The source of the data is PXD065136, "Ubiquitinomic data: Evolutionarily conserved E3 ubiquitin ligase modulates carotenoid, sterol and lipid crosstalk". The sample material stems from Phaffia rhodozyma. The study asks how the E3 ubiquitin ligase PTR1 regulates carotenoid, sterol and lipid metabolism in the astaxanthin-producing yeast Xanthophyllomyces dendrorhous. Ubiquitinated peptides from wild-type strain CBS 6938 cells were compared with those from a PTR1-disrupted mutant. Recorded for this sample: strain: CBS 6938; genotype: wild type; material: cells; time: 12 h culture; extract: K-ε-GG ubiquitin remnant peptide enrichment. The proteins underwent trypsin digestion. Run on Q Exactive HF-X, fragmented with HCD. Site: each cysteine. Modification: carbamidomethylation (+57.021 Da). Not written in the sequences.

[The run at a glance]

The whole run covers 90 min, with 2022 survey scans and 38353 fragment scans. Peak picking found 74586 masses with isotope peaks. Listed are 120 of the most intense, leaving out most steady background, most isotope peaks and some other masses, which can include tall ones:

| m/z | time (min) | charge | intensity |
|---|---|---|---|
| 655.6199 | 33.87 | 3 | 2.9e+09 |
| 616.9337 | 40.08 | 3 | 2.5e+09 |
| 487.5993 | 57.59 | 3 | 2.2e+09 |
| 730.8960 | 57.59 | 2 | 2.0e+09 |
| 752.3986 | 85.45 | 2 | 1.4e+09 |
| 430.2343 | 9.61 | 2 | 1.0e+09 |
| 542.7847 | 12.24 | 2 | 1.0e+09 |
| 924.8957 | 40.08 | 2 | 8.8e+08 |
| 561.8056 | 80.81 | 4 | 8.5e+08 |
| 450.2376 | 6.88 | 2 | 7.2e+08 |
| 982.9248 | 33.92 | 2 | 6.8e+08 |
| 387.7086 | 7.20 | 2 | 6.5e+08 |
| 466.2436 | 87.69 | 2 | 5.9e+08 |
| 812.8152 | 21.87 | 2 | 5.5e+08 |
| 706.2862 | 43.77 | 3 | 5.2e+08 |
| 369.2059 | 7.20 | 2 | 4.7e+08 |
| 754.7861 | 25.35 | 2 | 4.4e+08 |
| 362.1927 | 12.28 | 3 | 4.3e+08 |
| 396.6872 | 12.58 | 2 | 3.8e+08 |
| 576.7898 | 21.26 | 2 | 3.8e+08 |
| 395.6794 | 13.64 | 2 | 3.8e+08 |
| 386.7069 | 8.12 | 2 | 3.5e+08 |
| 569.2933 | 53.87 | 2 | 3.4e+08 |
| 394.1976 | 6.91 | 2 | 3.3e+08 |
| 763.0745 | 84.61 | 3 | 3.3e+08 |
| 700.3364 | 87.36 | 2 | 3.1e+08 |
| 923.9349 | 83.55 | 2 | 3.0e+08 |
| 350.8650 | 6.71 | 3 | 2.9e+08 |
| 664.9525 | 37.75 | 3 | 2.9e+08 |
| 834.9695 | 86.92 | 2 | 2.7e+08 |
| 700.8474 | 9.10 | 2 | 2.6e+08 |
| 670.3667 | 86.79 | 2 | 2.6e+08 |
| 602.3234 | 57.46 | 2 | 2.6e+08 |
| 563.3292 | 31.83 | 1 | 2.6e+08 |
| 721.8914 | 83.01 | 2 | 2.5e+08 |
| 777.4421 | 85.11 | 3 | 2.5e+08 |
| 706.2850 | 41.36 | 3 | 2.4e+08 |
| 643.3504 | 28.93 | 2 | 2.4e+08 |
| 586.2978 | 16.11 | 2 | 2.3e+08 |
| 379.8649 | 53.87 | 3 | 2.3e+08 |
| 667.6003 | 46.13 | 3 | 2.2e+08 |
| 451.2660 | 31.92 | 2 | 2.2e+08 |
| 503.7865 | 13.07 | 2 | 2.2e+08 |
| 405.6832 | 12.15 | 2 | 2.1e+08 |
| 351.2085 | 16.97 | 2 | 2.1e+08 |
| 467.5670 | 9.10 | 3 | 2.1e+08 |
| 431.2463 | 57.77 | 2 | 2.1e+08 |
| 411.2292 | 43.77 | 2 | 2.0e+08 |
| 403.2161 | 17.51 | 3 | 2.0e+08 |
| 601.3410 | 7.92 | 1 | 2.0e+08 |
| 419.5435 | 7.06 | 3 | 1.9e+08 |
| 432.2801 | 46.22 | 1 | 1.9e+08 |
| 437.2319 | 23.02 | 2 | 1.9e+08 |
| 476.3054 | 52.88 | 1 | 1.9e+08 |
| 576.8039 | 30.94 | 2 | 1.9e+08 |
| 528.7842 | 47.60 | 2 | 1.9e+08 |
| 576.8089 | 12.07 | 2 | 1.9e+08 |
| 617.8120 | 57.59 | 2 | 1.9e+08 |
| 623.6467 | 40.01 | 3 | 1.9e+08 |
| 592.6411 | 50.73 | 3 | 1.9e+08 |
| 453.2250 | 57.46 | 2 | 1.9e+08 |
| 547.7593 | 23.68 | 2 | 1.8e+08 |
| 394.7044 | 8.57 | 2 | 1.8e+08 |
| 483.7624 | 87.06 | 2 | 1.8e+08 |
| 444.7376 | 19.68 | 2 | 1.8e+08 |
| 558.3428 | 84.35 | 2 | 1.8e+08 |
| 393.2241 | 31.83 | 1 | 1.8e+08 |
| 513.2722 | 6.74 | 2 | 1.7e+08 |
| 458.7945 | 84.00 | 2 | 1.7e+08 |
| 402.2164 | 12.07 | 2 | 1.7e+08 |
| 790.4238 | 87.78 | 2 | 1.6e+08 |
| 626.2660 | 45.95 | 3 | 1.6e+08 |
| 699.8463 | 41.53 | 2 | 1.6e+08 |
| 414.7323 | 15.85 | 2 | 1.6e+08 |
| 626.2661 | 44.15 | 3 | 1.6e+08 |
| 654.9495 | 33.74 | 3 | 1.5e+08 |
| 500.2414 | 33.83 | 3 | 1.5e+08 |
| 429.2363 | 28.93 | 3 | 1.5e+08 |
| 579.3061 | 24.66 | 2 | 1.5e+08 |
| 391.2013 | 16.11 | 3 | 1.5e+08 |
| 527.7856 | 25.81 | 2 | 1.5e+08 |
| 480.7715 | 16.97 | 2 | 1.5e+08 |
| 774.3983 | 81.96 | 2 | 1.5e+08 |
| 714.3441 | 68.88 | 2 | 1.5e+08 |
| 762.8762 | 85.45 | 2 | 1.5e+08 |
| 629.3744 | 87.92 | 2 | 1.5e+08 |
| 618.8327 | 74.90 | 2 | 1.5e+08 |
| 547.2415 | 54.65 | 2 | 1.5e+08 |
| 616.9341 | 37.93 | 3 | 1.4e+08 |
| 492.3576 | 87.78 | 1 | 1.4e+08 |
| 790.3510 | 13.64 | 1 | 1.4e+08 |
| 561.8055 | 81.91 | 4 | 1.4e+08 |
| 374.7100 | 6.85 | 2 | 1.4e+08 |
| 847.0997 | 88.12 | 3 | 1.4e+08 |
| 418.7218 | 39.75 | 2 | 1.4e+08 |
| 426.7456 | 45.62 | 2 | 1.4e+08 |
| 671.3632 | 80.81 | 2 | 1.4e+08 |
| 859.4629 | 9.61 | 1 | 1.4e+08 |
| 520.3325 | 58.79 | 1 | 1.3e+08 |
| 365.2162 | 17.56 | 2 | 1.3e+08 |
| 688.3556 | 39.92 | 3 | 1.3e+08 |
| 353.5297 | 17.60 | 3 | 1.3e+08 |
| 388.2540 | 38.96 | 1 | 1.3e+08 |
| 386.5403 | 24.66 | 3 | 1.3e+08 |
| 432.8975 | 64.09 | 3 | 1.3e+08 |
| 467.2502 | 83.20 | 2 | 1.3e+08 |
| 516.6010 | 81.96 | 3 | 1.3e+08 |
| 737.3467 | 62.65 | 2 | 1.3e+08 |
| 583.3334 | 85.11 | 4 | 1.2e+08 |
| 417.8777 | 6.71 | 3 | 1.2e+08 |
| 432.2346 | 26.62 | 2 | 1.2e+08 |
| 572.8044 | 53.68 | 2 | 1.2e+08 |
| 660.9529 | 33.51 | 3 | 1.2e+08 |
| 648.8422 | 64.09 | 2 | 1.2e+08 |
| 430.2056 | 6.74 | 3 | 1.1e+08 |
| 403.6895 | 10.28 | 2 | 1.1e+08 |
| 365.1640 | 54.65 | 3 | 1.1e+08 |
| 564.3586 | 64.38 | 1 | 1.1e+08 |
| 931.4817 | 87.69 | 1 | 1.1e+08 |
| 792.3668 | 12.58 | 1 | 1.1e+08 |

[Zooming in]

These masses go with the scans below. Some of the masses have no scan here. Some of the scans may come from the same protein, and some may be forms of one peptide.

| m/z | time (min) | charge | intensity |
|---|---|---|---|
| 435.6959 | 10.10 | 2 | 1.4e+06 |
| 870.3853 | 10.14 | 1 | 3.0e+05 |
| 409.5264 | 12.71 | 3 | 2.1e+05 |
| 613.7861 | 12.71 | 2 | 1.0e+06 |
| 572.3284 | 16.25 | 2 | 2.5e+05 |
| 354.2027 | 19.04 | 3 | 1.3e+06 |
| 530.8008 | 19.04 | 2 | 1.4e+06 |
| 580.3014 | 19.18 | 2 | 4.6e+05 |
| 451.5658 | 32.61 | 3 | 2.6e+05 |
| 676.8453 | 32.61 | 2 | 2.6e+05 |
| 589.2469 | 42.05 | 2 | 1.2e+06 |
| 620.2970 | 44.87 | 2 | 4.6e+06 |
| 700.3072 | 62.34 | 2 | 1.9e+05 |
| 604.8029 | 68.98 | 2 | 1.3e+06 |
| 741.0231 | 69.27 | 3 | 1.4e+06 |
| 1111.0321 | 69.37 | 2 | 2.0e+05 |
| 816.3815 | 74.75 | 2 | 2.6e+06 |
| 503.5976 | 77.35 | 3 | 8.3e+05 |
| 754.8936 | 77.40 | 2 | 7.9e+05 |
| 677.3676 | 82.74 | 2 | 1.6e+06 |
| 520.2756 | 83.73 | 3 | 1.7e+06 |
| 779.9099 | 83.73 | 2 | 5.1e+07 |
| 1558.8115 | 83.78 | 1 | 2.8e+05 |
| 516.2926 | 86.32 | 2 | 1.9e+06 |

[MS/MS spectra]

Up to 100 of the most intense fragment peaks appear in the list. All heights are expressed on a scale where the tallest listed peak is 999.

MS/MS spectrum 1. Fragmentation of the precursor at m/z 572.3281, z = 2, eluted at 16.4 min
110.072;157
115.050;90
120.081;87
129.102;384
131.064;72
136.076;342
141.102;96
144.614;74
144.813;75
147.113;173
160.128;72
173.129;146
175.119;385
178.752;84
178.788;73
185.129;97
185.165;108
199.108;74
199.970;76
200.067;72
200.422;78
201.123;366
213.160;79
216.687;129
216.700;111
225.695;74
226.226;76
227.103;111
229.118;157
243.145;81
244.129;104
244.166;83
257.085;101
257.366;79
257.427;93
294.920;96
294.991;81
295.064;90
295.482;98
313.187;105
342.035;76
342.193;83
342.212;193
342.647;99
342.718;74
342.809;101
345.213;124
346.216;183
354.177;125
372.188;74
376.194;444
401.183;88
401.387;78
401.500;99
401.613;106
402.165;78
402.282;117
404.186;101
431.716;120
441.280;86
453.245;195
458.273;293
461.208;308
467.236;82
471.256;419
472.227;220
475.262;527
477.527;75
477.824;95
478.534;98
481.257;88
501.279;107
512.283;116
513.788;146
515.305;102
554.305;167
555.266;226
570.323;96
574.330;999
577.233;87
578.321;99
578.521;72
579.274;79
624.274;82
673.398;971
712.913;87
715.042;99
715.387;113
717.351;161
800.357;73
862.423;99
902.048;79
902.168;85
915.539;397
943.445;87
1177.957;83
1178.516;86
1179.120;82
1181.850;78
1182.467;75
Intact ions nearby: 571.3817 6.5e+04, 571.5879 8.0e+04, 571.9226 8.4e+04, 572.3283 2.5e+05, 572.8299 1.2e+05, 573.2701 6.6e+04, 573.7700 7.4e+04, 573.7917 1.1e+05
Assignments: y1 175.12, y3 376.19, y4 475.26, y5 574.33, y6 673.40, y7 915.54, y7(2+) 458.27, b2 229.12, b3 471.26, b4 570.32, y8-H2O(2+) 513.79, b3-H2O 453.25, a2 201.12, int(K[GG]VV) 441.28
Assignment: VEK[GG]VVVSNR [0.99]

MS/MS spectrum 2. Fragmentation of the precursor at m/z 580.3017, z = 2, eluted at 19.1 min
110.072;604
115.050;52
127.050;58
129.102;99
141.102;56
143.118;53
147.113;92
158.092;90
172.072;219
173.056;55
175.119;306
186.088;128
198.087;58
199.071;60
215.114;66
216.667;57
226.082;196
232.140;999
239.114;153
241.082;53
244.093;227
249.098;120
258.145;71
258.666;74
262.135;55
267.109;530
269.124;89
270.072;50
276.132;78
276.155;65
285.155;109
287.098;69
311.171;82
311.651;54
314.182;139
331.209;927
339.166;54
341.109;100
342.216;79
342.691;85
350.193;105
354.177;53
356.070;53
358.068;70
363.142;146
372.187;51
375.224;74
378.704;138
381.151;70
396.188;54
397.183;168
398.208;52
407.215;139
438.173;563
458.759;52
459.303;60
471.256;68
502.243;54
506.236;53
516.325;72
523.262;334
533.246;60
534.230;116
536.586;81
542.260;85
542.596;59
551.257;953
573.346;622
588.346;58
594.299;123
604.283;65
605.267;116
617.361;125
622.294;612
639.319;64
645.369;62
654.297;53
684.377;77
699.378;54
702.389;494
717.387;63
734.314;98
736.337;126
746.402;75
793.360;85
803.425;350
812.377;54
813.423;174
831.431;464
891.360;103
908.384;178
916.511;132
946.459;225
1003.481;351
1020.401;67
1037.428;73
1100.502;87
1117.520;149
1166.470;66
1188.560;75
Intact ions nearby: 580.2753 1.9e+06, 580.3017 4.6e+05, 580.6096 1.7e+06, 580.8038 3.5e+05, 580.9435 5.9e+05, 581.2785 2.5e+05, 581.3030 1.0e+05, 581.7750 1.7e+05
Assignments: y1 147.11, y2 276.16, y3 375.22, y4 617.36, y5 746.40, y6 803.43, y7 916.51, y7(2+) 458.76, b2 244.09, y1-H2O 129.10, y2-H2O 258.15, b2-H2O 226.08, b3-H2O 339.17, b4-H2O 396.19
Assignment: ENLGEK[GG]VEK [0.90]

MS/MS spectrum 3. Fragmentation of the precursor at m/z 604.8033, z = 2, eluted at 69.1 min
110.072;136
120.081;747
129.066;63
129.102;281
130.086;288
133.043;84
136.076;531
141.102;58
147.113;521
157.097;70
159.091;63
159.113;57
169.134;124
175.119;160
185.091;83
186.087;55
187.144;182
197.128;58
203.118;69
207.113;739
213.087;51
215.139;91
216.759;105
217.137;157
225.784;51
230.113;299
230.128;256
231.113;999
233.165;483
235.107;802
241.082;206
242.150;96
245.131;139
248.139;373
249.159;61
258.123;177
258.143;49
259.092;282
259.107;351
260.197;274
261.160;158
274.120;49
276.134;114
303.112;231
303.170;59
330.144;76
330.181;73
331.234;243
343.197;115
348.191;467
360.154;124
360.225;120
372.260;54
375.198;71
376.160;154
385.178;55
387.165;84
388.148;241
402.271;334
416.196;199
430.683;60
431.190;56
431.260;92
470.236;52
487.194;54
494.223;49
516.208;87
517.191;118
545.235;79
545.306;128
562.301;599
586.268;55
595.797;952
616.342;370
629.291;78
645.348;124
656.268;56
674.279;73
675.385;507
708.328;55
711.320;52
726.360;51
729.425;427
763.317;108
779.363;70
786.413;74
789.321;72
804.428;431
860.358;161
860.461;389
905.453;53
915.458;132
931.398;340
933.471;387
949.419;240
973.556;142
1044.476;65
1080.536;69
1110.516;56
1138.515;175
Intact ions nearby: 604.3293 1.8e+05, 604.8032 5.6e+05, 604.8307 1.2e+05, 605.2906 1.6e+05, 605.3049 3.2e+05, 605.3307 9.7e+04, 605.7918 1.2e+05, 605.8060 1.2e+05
Assignments: y1 147.11, y2 260.20, y3 331.23, y4 402.27, y5 562.30, y6 675.39, y7 804.43, y8 933.47, y9 1080.54, b2 276.13, y1-H2O 129.10, y1-NH3 130.09, y7-H2O 786.41, y8-H2O 915.46, b2-H2O 258.12, b2-NH3 259.11, b3-H2O 387.17, b3-NH3 388.15, b4-H2O 516.21, b4-NH3 517.19, b5-H2O 629.29, b6-H2O 789.32, b7-H2O 860.36, b8-H2O 931.40, b9-H2O 1044.48, a2 248.14, precursor-H2O(2+) 595.80, int(EE-H2O) 241.08, int(EE) 259.09, int(LC) 274.12, int(CAA) 303.11, int(LCAA) 416.20, immonium F 120.08, immonium C(cam) 133.04
Assignment: QFEELCAAIK [0.99]
Probable co-eluting peptide: AYLMLANANVK, 2+, precursor 604.33. Ions: b2 235.11, b3 348.19, y3 360.23, y4 431.26, y5 545.31, y6 616.34, y7 729.43, y8 860.46

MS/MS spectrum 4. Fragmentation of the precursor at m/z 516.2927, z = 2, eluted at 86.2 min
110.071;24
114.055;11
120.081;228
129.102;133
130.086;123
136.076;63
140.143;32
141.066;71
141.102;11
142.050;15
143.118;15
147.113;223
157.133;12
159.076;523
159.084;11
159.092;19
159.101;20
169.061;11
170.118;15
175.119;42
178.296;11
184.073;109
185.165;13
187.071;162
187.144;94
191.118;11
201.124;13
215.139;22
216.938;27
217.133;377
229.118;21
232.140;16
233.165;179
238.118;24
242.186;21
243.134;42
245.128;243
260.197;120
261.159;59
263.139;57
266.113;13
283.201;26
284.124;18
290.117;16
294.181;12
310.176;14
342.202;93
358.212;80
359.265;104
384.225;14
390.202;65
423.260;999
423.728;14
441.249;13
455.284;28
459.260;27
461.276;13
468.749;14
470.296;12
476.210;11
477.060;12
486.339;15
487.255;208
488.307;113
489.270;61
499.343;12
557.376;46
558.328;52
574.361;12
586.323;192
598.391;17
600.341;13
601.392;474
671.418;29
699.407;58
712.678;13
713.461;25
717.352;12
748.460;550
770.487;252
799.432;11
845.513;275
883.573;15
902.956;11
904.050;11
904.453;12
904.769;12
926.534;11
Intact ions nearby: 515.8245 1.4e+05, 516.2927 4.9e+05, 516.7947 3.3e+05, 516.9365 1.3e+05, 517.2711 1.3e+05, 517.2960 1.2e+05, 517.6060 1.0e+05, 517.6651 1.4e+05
Assignments: y1 147.11, y2 260.20, y3 359.27, y4 488.31, y5 601.39, y6 748.46, y7 845.51, y7(2+) 423.26, b2 187.07, b3 284.12, y1-H2O 129.10, y1-NH3 130.09, y2-H2O 242.19, y4-H2O 470.30, b2-H2O 169.06, b3-H2O 266.11, a2 159.08, int(EV-CO) 201.12, int(LE-CO) 215.14, int(PF-CO) 217.13, int(EV) 229.12, int(FL-CO) 233.17, int(LE) 243.13, int(PF) 245.13, int(FL) 261.16, int(LEV) 342.20, int(PFL) 358.21, int(FLE) 390.20, int(LEVL) 455.28, int(PFLE) 487.26, int(FLEV) 489.27, int(PFLEV) 586.32, int(PFLEVL) 699.41, immonium F 120.08
Assignment: DAPFLEVLK [0.99]

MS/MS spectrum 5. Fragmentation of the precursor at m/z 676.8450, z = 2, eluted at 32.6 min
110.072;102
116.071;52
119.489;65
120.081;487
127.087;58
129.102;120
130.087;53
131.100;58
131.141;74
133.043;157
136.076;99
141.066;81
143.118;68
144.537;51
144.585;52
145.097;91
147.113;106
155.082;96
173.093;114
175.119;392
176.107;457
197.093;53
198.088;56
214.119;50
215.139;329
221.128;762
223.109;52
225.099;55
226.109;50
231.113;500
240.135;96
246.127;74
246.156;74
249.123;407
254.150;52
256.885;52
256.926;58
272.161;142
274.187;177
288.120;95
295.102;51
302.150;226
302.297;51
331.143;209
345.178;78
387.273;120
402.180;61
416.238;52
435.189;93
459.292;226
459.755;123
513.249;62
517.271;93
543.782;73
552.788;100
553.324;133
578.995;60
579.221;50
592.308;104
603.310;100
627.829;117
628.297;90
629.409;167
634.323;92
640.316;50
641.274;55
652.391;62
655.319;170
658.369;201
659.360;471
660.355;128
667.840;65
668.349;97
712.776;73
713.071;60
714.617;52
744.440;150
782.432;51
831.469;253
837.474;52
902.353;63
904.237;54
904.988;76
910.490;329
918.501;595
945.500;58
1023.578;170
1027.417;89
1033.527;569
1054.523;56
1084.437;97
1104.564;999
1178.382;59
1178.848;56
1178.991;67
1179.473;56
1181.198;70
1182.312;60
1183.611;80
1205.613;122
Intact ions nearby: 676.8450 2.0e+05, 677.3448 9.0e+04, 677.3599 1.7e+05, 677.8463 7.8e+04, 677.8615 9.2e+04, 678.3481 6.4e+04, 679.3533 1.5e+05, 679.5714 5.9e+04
Assignments: y1 175.12, y2 274.19, y3 387.27, y4 629.41, y5 744.44, y6 831.47, y6(2+) 416.24, y7 918.50, y7(2+) 459.76, y8 1033.53, y8(2+) 517.27, y9 1104.56, y9(2+) 552.79, y10 1205.61, y10(2+) 603.31, b2 249.12, b4 435.19, y9-H2O(2+) 543.78, b2-H2O 231.11, b3-H2O 302.15, a2 221.13, precursor-H2O(2+) 667.84, int(TA-CO) 145.10, int(TA-H2O) 155.08, int(TA) 173.09, int(TAD) 288.12, immonium F 120.08
Assignment: FTADSSDK[GG]IVR [0.99]

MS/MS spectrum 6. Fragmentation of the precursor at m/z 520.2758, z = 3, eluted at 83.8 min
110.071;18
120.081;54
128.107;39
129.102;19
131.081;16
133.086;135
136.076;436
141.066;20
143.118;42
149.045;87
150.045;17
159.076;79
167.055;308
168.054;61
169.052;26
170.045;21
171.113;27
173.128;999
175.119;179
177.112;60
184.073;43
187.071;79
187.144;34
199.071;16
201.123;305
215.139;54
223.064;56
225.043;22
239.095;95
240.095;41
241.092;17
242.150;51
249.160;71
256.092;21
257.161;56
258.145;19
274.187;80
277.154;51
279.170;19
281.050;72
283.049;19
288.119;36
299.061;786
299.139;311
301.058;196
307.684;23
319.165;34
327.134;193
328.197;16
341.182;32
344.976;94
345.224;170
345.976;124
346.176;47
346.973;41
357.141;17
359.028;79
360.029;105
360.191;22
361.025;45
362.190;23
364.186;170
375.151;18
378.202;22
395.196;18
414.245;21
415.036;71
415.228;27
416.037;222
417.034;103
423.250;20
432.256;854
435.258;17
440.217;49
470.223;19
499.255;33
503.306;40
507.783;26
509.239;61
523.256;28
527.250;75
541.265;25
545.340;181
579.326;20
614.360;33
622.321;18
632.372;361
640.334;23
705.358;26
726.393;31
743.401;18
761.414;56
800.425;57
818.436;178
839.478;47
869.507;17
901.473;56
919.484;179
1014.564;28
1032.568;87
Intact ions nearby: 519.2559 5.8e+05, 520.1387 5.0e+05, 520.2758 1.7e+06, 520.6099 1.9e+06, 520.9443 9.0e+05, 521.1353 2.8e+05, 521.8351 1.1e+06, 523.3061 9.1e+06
Assignments: y1 175.12, y2 274.19, y3 345.22, y4 432.26, y5 545.34, y6 632.37, y7 761.41, y8 818.44, y9 919.48, y10 1032.57, b2 201.12, b3 364.19, b4 527.25, b5 640.33, y2-NH3 257.16, y3-NH3 328.20, y4-H2O 414.25, y4-NH3 415.23, y6-H2O 614.36, y6-H2O(2+) 307.68, y7-H2O 743.40, y8-H2O 800.43, y9-H2O 901.47, y10-H2O 1014.56, y10-H2O(2+) 507.78, b3-H2O 346.18, b4-H2O 509.24, b5-H2O 622.32, a2 173.13, a4 499.26, int(TG-CO) 131.08, int(TG-H2O) 141.07, int(AV-CO) 143.12, int(TG) 159.08, int(AV) 171.11, int(GE) 187.07, int(LT-CO) 187.14, int(LT) 215.14, int(IY-CO) 249.16, int(SAV) 258.15, int(IY) 277.15, int(TGE) 288.12, int(YY-CO) 299.14, int(YY) 327.13, int(YLT-H2O) 360.19, int(TGES) 375.15, int(YLT) 378.20, int(IYY) 440.22, int(YYLT) 541.27, immonium Y 136.08
Assignment: SIYYLTGESLSAVR [0.99]

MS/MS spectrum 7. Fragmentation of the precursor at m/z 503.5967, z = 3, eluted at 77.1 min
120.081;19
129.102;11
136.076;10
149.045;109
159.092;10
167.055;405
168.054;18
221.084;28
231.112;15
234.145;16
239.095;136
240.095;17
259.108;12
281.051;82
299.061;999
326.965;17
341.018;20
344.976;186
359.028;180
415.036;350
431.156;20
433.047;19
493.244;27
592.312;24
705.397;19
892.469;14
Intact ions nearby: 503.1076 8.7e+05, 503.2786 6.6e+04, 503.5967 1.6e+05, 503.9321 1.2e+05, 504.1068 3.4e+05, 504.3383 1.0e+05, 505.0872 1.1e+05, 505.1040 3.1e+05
Assignments: y2 234.15, y4 493.24, y5 592.31, y6 705.40, y1-H2O 129.10, b2-H2O 259.11, b4-H2O 431.16, immonium F 120.08
Assignment: EFDGLK[GG]LVCVSK [0.90]

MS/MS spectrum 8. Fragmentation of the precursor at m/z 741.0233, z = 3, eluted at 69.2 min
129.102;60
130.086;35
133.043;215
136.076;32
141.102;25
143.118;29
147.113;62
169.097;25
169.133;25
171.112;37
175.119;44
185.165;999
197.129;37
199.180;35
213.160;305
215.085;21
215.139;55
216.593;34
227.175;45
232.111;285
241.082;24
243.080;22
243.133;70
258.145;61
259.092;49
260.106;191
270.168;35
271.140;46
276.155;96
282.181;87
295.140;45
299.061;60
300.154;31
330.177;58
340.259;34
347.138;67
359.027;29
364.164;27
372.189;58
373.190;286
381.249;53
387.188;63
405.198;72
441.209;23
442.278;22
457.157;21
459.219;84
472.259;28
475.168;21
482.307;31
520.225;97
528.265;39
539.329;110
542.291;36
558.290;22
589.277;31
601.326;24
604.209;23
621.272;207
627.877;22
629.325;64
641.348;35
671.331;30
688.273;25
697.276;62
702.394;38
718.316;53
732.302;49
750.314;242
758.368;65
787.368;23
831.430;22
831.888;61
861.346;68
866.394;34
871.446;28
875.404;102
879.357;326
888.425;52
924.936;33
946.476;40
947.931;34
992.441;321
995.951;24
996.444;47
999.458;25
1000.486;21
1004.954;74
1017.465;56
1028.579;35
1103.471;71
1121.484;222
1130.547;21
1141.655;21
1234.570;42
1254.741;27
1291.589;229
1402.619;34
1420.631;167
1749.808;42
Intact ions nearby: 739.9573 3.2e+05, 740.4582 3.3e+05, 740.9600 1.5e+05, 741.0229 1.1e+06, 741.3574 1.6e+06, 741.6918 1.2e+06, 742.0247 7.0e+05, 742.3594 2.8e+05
Assignments: y1 147.11, y2 276.16, y3 405.20, y4 520.23, y5 621.27, y6 750.31, y7 879.36, y8 992.44, y9 1121.48, y10 1234.57, y11 1291.59, y12 1420.63, y13(2+) 831.89, y14 1749.81, y14(2+) 875.40, y15(2+) 924.94, y16(2+) 1004.95, b2 213.16, b3 373.19, b4 472.26, y1-H2O 129.10, y1-NH3 130.09, y2-H2O 258.15, y3-H2O 387.19, y6-H2O 732.30, y7-H2O 861.35, y9-H2O 1103.47, y12-H2O 1402.62, y14-H2O(2+) 866.39, y16-H2O(2+) 995.95, y16-NH3(2+) 996.44, a2 185.17, int(GL-CO) 143.12, int(GL) 171.11, int(LE-CO) 215.14, int(VC-CO) 232.11, int(EE-H2O) 241.08, int(LE) 243.13, int(EE) 259.09, int(VC) 260.11, int(EGL) 300.15, int(SK[GG]) 330.18, int(CVS) 347.14, int(K[GG]E) 372.19, int(SK[GG]E-H2O) 441.21, int(SK[GG]E) 459.22, int(EETD) 475.17, int(K[GG]EGL) 542.29, int(VSK[GG]E) 558.29, int(CVSK[GG]) 589.28, immonium C(cam) 133.04
Assignment: LVCVSK[GG]EGLELEETDEEK [0.99]

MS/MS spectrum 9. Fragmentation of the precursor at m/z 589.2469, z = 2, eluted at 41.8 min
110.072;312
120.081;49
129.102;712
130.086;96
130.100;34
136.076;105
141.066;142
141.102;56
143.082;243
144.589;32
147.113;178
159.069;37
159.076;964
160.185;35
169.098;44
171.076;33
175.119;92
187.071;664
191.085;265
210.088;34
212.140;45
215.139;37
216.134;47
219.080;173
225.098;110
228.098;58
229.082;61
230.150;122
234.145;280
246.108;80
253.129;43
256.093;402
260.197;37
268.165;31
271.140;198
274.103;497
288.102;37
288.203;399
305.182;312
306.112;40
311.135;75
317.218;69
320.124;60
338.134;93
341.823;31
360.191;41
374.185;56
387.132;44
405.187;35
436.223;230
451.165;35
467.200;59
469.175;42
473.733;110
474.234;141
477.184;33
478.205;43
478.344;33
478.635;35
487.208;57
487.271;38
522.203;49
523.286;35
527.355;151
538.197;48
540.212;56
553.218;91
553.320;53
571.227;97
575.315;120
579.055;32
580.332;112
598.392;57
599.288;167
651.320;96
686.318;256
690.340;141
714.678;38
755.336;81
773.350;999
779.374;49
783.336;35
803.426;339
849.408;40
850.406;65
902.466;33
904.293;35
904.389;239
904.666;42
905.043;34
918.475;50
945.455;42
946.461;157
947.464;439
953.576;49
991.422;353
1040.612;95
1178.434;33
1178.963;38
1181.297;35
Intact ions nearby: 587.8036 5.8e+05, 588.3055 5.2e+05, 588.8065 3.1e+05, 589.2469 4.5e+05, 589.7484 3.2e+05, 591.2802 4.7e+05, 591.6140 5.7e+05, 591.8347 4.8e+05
Assignments: y1 147.11, y2 234.15, y3 305.18, y4 436.22, y5 599.29, y6 686.32, y7 773.35, y8 904.39, y9 991.42, b2 187.07, b3 274.10, y1-H2O 129.10, y1-NH3 130.09, y2-H2O 216.13, y7-H2O 755.34, y9-H2O(2+) 487.21, b3-H2O 256.09, b4-H2O 387.13, a2 159.08, a3 246.11, int(SM-CO) 191.09, int(SM) 219.08, int(SMS-H2O) 288.10, int(SMS) 306.11, int(SSY-H2O) 320.12, int(SSY) 338.13, int(MSSY) 469.18, immonium Y 136.08
Assignment: DASMSSYMASK [0.99]

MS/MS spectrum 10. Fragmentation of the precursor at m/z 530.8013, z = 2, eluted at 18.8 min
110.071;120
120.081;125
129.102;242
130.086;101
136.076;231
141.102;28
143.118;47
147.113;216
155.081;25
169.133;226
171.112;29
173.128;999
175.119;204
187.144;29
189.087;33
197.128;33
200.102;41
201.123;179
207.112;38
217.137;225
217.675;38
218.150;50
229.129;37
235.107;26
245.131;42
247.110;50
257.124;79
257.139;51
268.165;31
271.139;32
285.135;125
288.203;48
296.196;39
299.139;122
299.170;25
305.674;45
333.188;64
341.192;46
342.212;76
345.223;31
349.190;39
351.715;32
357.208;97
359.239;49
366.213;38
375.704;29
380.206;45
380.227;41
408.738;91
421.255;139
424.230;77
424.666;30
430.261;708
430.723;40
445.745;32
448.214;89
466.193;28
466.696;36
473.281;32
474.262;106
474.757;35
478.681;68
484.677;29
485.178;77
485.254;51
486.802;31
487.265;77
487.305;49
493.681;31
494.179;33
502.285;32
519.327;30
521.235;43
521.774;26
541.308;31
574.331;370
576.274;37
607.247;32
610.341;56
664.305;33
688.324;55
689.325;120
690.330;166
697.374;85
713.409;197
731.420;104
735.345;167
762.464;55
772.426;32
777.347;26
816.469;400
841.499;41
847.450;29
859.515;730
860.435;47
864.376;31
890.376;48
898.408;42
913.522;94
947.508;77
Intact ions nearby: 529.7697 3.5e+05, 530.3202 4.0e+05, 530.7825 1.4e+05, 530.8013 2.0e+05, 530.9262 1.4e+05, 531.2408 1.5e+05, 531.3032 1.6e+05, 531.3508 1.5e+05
Assignments: y1 175.12, y2 288.20, y3 359.24, y5 574.33, y6 816.47, y6(2+) 408.74, y7 947.51, y7(2+) 474.26, b2 245.13, b3 487.27, y3-NH3 342.21, a2 217.14
Assignment: LMK[GG]SQALR [0.99]

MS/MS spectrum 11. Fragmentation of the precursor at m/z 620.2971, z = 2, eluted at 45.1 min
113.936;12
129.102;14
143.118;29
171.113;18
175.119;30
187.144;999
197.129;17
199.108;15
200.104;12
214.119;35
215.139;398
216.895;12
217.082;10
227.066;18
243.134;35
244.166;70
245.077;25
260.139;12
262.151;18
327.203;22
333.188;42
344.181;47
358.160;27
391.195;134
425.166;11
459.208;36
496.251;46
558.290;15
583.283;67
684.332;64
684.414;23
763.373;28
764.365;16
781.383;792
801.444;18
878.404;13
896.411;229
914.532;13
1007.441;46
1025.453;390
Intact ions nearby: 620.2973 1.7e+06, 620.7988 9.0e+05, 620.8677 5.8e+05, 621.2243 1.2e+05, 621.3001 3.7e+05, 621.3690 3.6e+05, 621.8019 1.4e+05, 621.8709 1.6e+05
Assignments: y1 175.12, y2 262.15, y3 333.19, y4 496.25, y5 583.28, y6 684.33, y7 781.38, y7(2+) 391.20, y8 896.41, y9 1025.45, b2 215.14, b3 344.18, b4 459.21, y7-H2O 763.37, y8-H2O 878.40, y9-H2O 1007.44, b2-H2O 197.13, a2 187.14, int(PT-CO) 171.11, int(PT) 199.11, int(ED-CO) 217.08, int(ED-H2O) 227.07, int(LE) 243.13, int(ED) 245.08, int(LED) 358.16
Assignment: TLEDPTSYASR [0.99]

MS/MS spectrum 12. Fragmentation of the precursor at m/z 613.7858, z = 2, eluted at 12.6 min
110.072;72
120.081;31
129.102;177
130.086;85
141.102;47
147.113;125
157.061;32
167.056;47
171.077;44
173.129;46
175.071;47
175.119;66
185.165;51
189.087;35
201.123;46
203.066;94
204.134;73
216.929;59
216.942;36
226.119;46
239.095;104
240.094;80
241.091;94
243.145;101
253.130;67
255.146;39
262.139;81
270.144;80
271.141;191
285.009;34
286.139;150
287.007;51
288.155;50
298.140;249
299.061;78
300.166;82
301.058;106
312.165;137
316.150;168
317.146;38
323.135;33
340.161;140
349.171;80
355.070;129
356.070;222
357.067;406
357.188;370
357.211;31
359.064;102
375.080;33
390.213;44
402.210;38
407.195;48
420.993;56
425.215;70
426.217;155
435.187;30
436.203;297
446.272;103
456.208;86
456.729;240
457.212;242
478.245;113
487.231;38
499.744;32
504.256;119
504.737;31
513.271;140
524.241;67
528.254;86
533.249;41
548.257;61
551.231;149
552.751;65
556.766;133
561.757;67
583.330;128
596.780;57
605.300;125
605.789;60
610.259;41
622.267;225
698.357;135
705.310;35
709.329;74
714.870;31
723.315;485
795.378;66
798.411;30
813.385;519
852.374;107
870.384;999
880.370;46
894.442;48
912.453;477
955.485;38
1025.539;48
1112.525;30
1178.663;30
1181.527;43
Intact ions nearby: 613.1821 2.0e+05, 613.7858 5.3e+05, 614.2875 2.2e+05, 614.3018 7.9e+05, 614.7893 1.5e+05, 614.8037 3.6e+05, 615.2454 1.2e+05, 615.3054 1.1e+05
Assignments: y1 147.11, y2 262.14, y3 349.17, y4 436.20, y5 551.23, y6 622.27, y7 723.32, y8 870.38, y9 1112.53, y9(2+) 556.77, b2 357.19, b3 504.26, b4 605.30, y1-H2O 129.10, y1-NH3 130.09, y7-H2O 705.31, y8-H2O 852.37, b2-NH3 340.16, b3-NH3 487.23, int(FTAD) 435.19, immonium F 120.08
Assignment: NK[GG]FTADSSDK [0.99]

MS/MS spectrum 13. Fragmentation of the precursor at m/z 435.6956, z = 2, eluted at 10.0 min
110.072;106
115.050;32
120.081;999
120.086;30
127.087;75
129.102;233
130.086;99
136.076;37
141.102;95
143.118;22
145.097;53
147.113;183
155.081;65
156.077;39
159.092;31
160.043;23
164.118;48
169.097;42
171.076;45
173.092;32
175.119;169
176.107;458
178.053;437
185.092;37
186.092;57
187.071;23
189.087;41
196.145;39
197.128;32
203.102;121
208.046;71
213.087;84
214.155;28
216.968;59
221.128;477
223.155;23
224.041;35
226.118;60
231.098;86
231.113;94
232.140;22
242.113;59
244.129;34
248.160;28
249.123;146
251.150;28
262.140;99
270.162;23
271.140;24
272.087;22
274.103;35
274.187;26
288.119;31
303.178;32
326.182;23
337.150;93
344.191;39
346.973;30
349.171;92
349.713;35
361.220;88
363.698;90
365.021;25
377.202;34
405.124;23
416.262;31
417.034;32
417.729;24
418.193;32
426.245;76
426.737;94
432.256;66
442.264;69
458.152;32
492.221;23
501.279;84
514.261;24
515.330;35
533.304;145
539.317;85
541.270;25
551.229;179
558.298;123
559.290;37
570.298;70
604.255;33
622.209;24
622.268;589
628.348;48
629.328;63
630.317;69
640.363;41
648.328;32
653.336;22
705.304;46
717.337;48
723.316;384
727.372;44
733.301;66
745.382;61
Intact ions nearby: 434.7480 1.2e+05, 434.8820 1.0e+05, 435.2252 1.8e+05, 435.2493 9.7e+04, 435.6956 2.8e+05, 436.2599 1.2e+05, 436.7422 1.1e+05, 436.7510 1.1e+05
Against scan 12, this peptide measures about 356.18 Da lighter. Recurring here: that scan's y1, y2, y3, y5, y6 and y7. Moved by the same mass: scan 12's b4 to 249.12 (b2 here).
Assignments: y1 147.11, y2 262.14, y3 349.17, y5 551.23, y6 622.27, y7 723.32, b2 249.12, y1-H2O 129.10, y1-NH3 130.09, y2-H2O 244.13, y4-H2O 418.19, y6-H2O 604.26, y7-H2O 705.30, b2-H2O 231.11, a2 221.13, int(ADS) 274.10, int(TAD) 288.12, int(DSSD) 405.12, immonium F 120.08
Assignment: FTADSSDK [0.99]

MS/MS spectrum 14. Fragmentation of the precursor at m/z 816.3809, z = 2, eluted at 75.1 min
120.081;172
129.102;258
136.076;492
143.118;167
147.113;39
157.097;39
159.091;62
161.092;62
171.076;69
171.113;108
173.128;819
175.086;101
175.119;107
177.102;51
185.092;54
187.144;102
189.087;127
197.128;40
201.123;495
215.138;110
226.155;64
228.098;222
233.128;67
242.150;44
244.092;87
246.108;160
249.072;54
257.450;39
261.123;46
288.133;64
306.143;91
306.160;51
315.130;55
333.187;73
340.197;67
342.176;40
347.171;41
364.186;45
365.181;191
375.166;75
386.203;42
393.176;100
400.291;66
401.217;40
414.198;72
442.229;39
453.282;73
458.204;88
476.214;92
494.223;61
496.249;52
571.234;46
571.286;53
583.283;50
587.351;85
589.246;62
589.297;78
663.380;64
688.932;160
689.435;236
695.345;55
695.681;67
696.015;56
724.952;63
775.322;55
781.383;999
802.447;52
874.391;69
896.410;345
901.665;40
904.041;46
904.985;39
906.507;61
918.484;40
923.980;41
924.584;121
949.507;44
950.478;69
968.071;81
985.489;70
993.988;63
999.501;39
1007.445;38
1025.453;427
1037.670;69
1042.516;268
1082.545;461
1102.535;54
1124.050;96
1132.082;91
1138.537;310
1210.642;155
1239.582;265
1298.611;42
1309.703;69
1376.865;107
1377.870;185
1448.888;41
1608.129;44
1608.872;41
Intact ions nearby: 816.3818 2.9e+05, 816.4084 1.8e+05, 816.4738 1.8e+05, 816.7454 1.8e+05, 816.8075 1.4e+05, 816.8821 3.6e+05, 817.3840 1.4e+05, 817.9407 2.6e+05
Compared with scan 11, the neutral mass is about 392.17 Da heavier. Shared peaks include that scan's y1, y3, y4, y5, y7, y8 and y9.
Assignments: y1 175.12, y3 333.19, y4 496.25, y5 583.28, y7 781.38, y8 896.41, y9 1025.45, y10 1138.54, y11 1239.58, b2 189.09, b3 246.11, b4 393.18, b5 494.22, y9-H2O 1007.45, b2-H2O 171.08, b3-H2O 228.10, b4-H2O 375.17, b5-H2O 476.21, b6-H2O 589.30, a2 161.09, a4 365.18, int(GFT-H2O) 288.13, int(GFT) 306.14, immonium F 120.08, immonium Y 136.08
Assignment: TSGFTLEDPTSYASR [0.99]

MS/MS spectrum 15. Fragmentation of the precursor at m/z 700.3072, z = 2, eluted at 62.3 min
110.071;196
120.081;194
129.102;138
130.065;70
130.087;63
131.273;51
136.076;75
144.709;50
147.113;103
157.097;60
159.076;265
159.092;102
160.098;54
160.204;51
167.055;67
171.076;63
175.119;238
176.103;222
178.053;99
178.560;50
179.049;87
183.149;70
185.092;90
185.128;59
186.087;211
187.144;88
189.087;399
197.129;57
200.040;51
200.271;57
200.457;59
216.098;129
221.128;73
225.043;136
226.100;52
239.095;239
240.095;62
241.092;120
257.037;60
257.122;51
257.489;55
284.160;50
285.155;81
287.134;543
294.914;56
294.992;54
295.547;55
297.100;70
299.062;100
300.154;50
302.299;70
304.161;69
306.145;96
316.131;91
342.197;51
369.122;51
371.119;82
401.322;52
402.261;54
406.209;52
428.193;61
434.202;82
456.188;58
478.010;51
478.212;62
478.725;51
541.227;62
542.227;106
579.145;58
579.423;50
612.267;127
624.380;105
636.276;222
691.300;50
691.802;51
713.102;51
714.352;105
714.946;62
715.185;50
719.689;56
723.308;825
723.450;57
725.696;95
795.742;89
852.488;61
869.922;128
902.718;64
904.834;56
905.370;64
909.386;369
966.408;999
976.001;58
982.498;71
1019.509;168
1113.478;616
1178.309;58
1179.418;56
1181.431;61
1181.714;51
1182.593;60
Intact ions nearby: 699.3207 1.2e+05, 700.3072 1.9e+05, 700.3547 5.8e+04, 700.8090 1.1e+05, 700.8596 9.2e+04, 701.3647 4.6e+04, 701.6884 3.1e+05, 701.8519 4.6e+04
Assignments: y1 175.12, y2 304.16, y5 636.28, y6 723.31, y7 909.39, y8 966.41, y9 1113.48, b2 159.08, b3 287.13, b4 434.20, y10-H2O(2+) 612.27, a4 406.21, precursor-H2O(2+) 691.30, int(GQ) 186.09, immonium F 120.08, immonium W 159.09, precursor-H2O(2+) 13C 691.80
Assignment: TGQFGWSSNMER [0.99]

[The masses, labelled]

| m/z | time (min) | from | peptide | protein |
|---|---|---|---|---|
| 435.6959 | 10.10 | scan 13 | FTADSSDK | Heat shock protein 90 (A0A0F7SUB3) |
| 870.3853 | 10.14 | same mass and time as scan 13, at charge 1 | FTADSSDK | Heat shock protein 90 (A0A0F7SUB3) |
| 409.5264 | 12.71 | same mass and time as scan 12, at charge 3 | NK[GG]FTADSSDK | Heat shock protein 90 (A0A0F7SUB3) |
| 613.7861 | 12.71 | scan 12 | NK[GG]FTADSSDK | Heat shock protein 90 (A0A0F7SUB3) |
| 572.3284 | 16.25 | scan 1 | VEK[GG]VVVSNR | Heat shock protein 90 (A0A0F7SUB3) |
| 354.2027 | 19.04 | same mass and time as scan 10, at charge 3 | LMK[GG]SQALR | Heat shock protein 90 (A0A0F7SUB3) |
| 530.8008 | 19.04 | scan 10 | LMK[GG]SQALR | Heat shock protein 90 (A0A0F7SUB3) |
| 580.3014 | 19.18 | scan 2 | ENLGEK[GG]VEK | Heat shock protein 90 (A0A0F7SUB3) |
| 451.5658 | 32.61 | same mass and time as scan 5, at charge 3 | FTADSSDK[GG]IVR | Heat shock protein 90 (A0A0F7SUB3) |
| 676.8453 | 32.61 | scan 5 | FTADSSDK[GG]IVR | Heat shock protein 90 (A0A0F7SUB3) |
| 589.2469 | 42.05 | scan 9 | DASMSSYMASK | Heat shock protein 90 (A0A0F7SUB3) |
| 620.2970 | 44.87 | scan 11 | TLEDPTSYASR | Heat shock protein 90 (A0A0F7SUB3) |
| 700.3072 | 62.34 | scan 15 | TGQFGWSSNMER | Heat shock protein 90 (A0A0F7SUB3) |
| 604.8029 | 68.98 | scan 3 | QFEELCAAIK | Heat shock protein 90 (A0A0F7SUB3) |
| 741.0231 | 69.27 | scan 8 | LVCVSK[GG]EGLELEETDEEK | Heat shock protein 90 (A0A0F7SUB3) |
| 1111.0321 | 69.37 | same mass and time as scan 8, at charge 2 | LVCVSK[GG]EGLELEETDEEK | Heat shock protein 90 (A0A0F7SUB3) |
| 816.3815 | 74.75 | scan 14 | TSGFTLEDPTSYASR | Heat shock protein 90 (A0A0F7SUB3) |
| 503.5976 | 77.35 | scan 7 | EFDGLK[GG]LVCVSK | Heat shock protein 90 (A0A0F7SUB3) |
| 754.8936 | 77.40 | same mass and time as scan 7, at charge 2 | EFDGLK[GG]LVCVSK | Heat shock protein 90 (A0A0F7SUB3) |
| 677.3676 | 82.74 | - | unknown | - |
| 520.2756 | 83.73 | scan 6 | SIYYLTGESLSAVR | Heat shock protein 90 (A0A0F7SUB3) |
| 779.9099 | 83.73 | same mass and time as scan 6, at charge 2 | SIYYLTGESLSAVR | Heat shock protein 90 (A0A0F7SUB3) |
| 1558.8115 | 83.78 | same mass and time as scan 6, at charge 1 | SIYYLTGESLSAVR | Heat shock protein 90 (A0A0F7SUB3) |
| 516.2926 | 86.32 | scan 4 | DAPFLEVLK | Heat shock protein 90 (A0A0F7SUB3) |

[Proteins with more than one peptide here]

- Scans 1, 2, 3, 4, 5, 6, 7, 8, 9, 10, 11, 12, 13, 14 and 15: 15 peptides of Heat shock protein 90 (A0A0F7SUB3, Phaffia rhodozyma). These scans cover residues 436-458, 481-504, 513-537, 547-577, 594-606 and 619-633 of its 672 residues.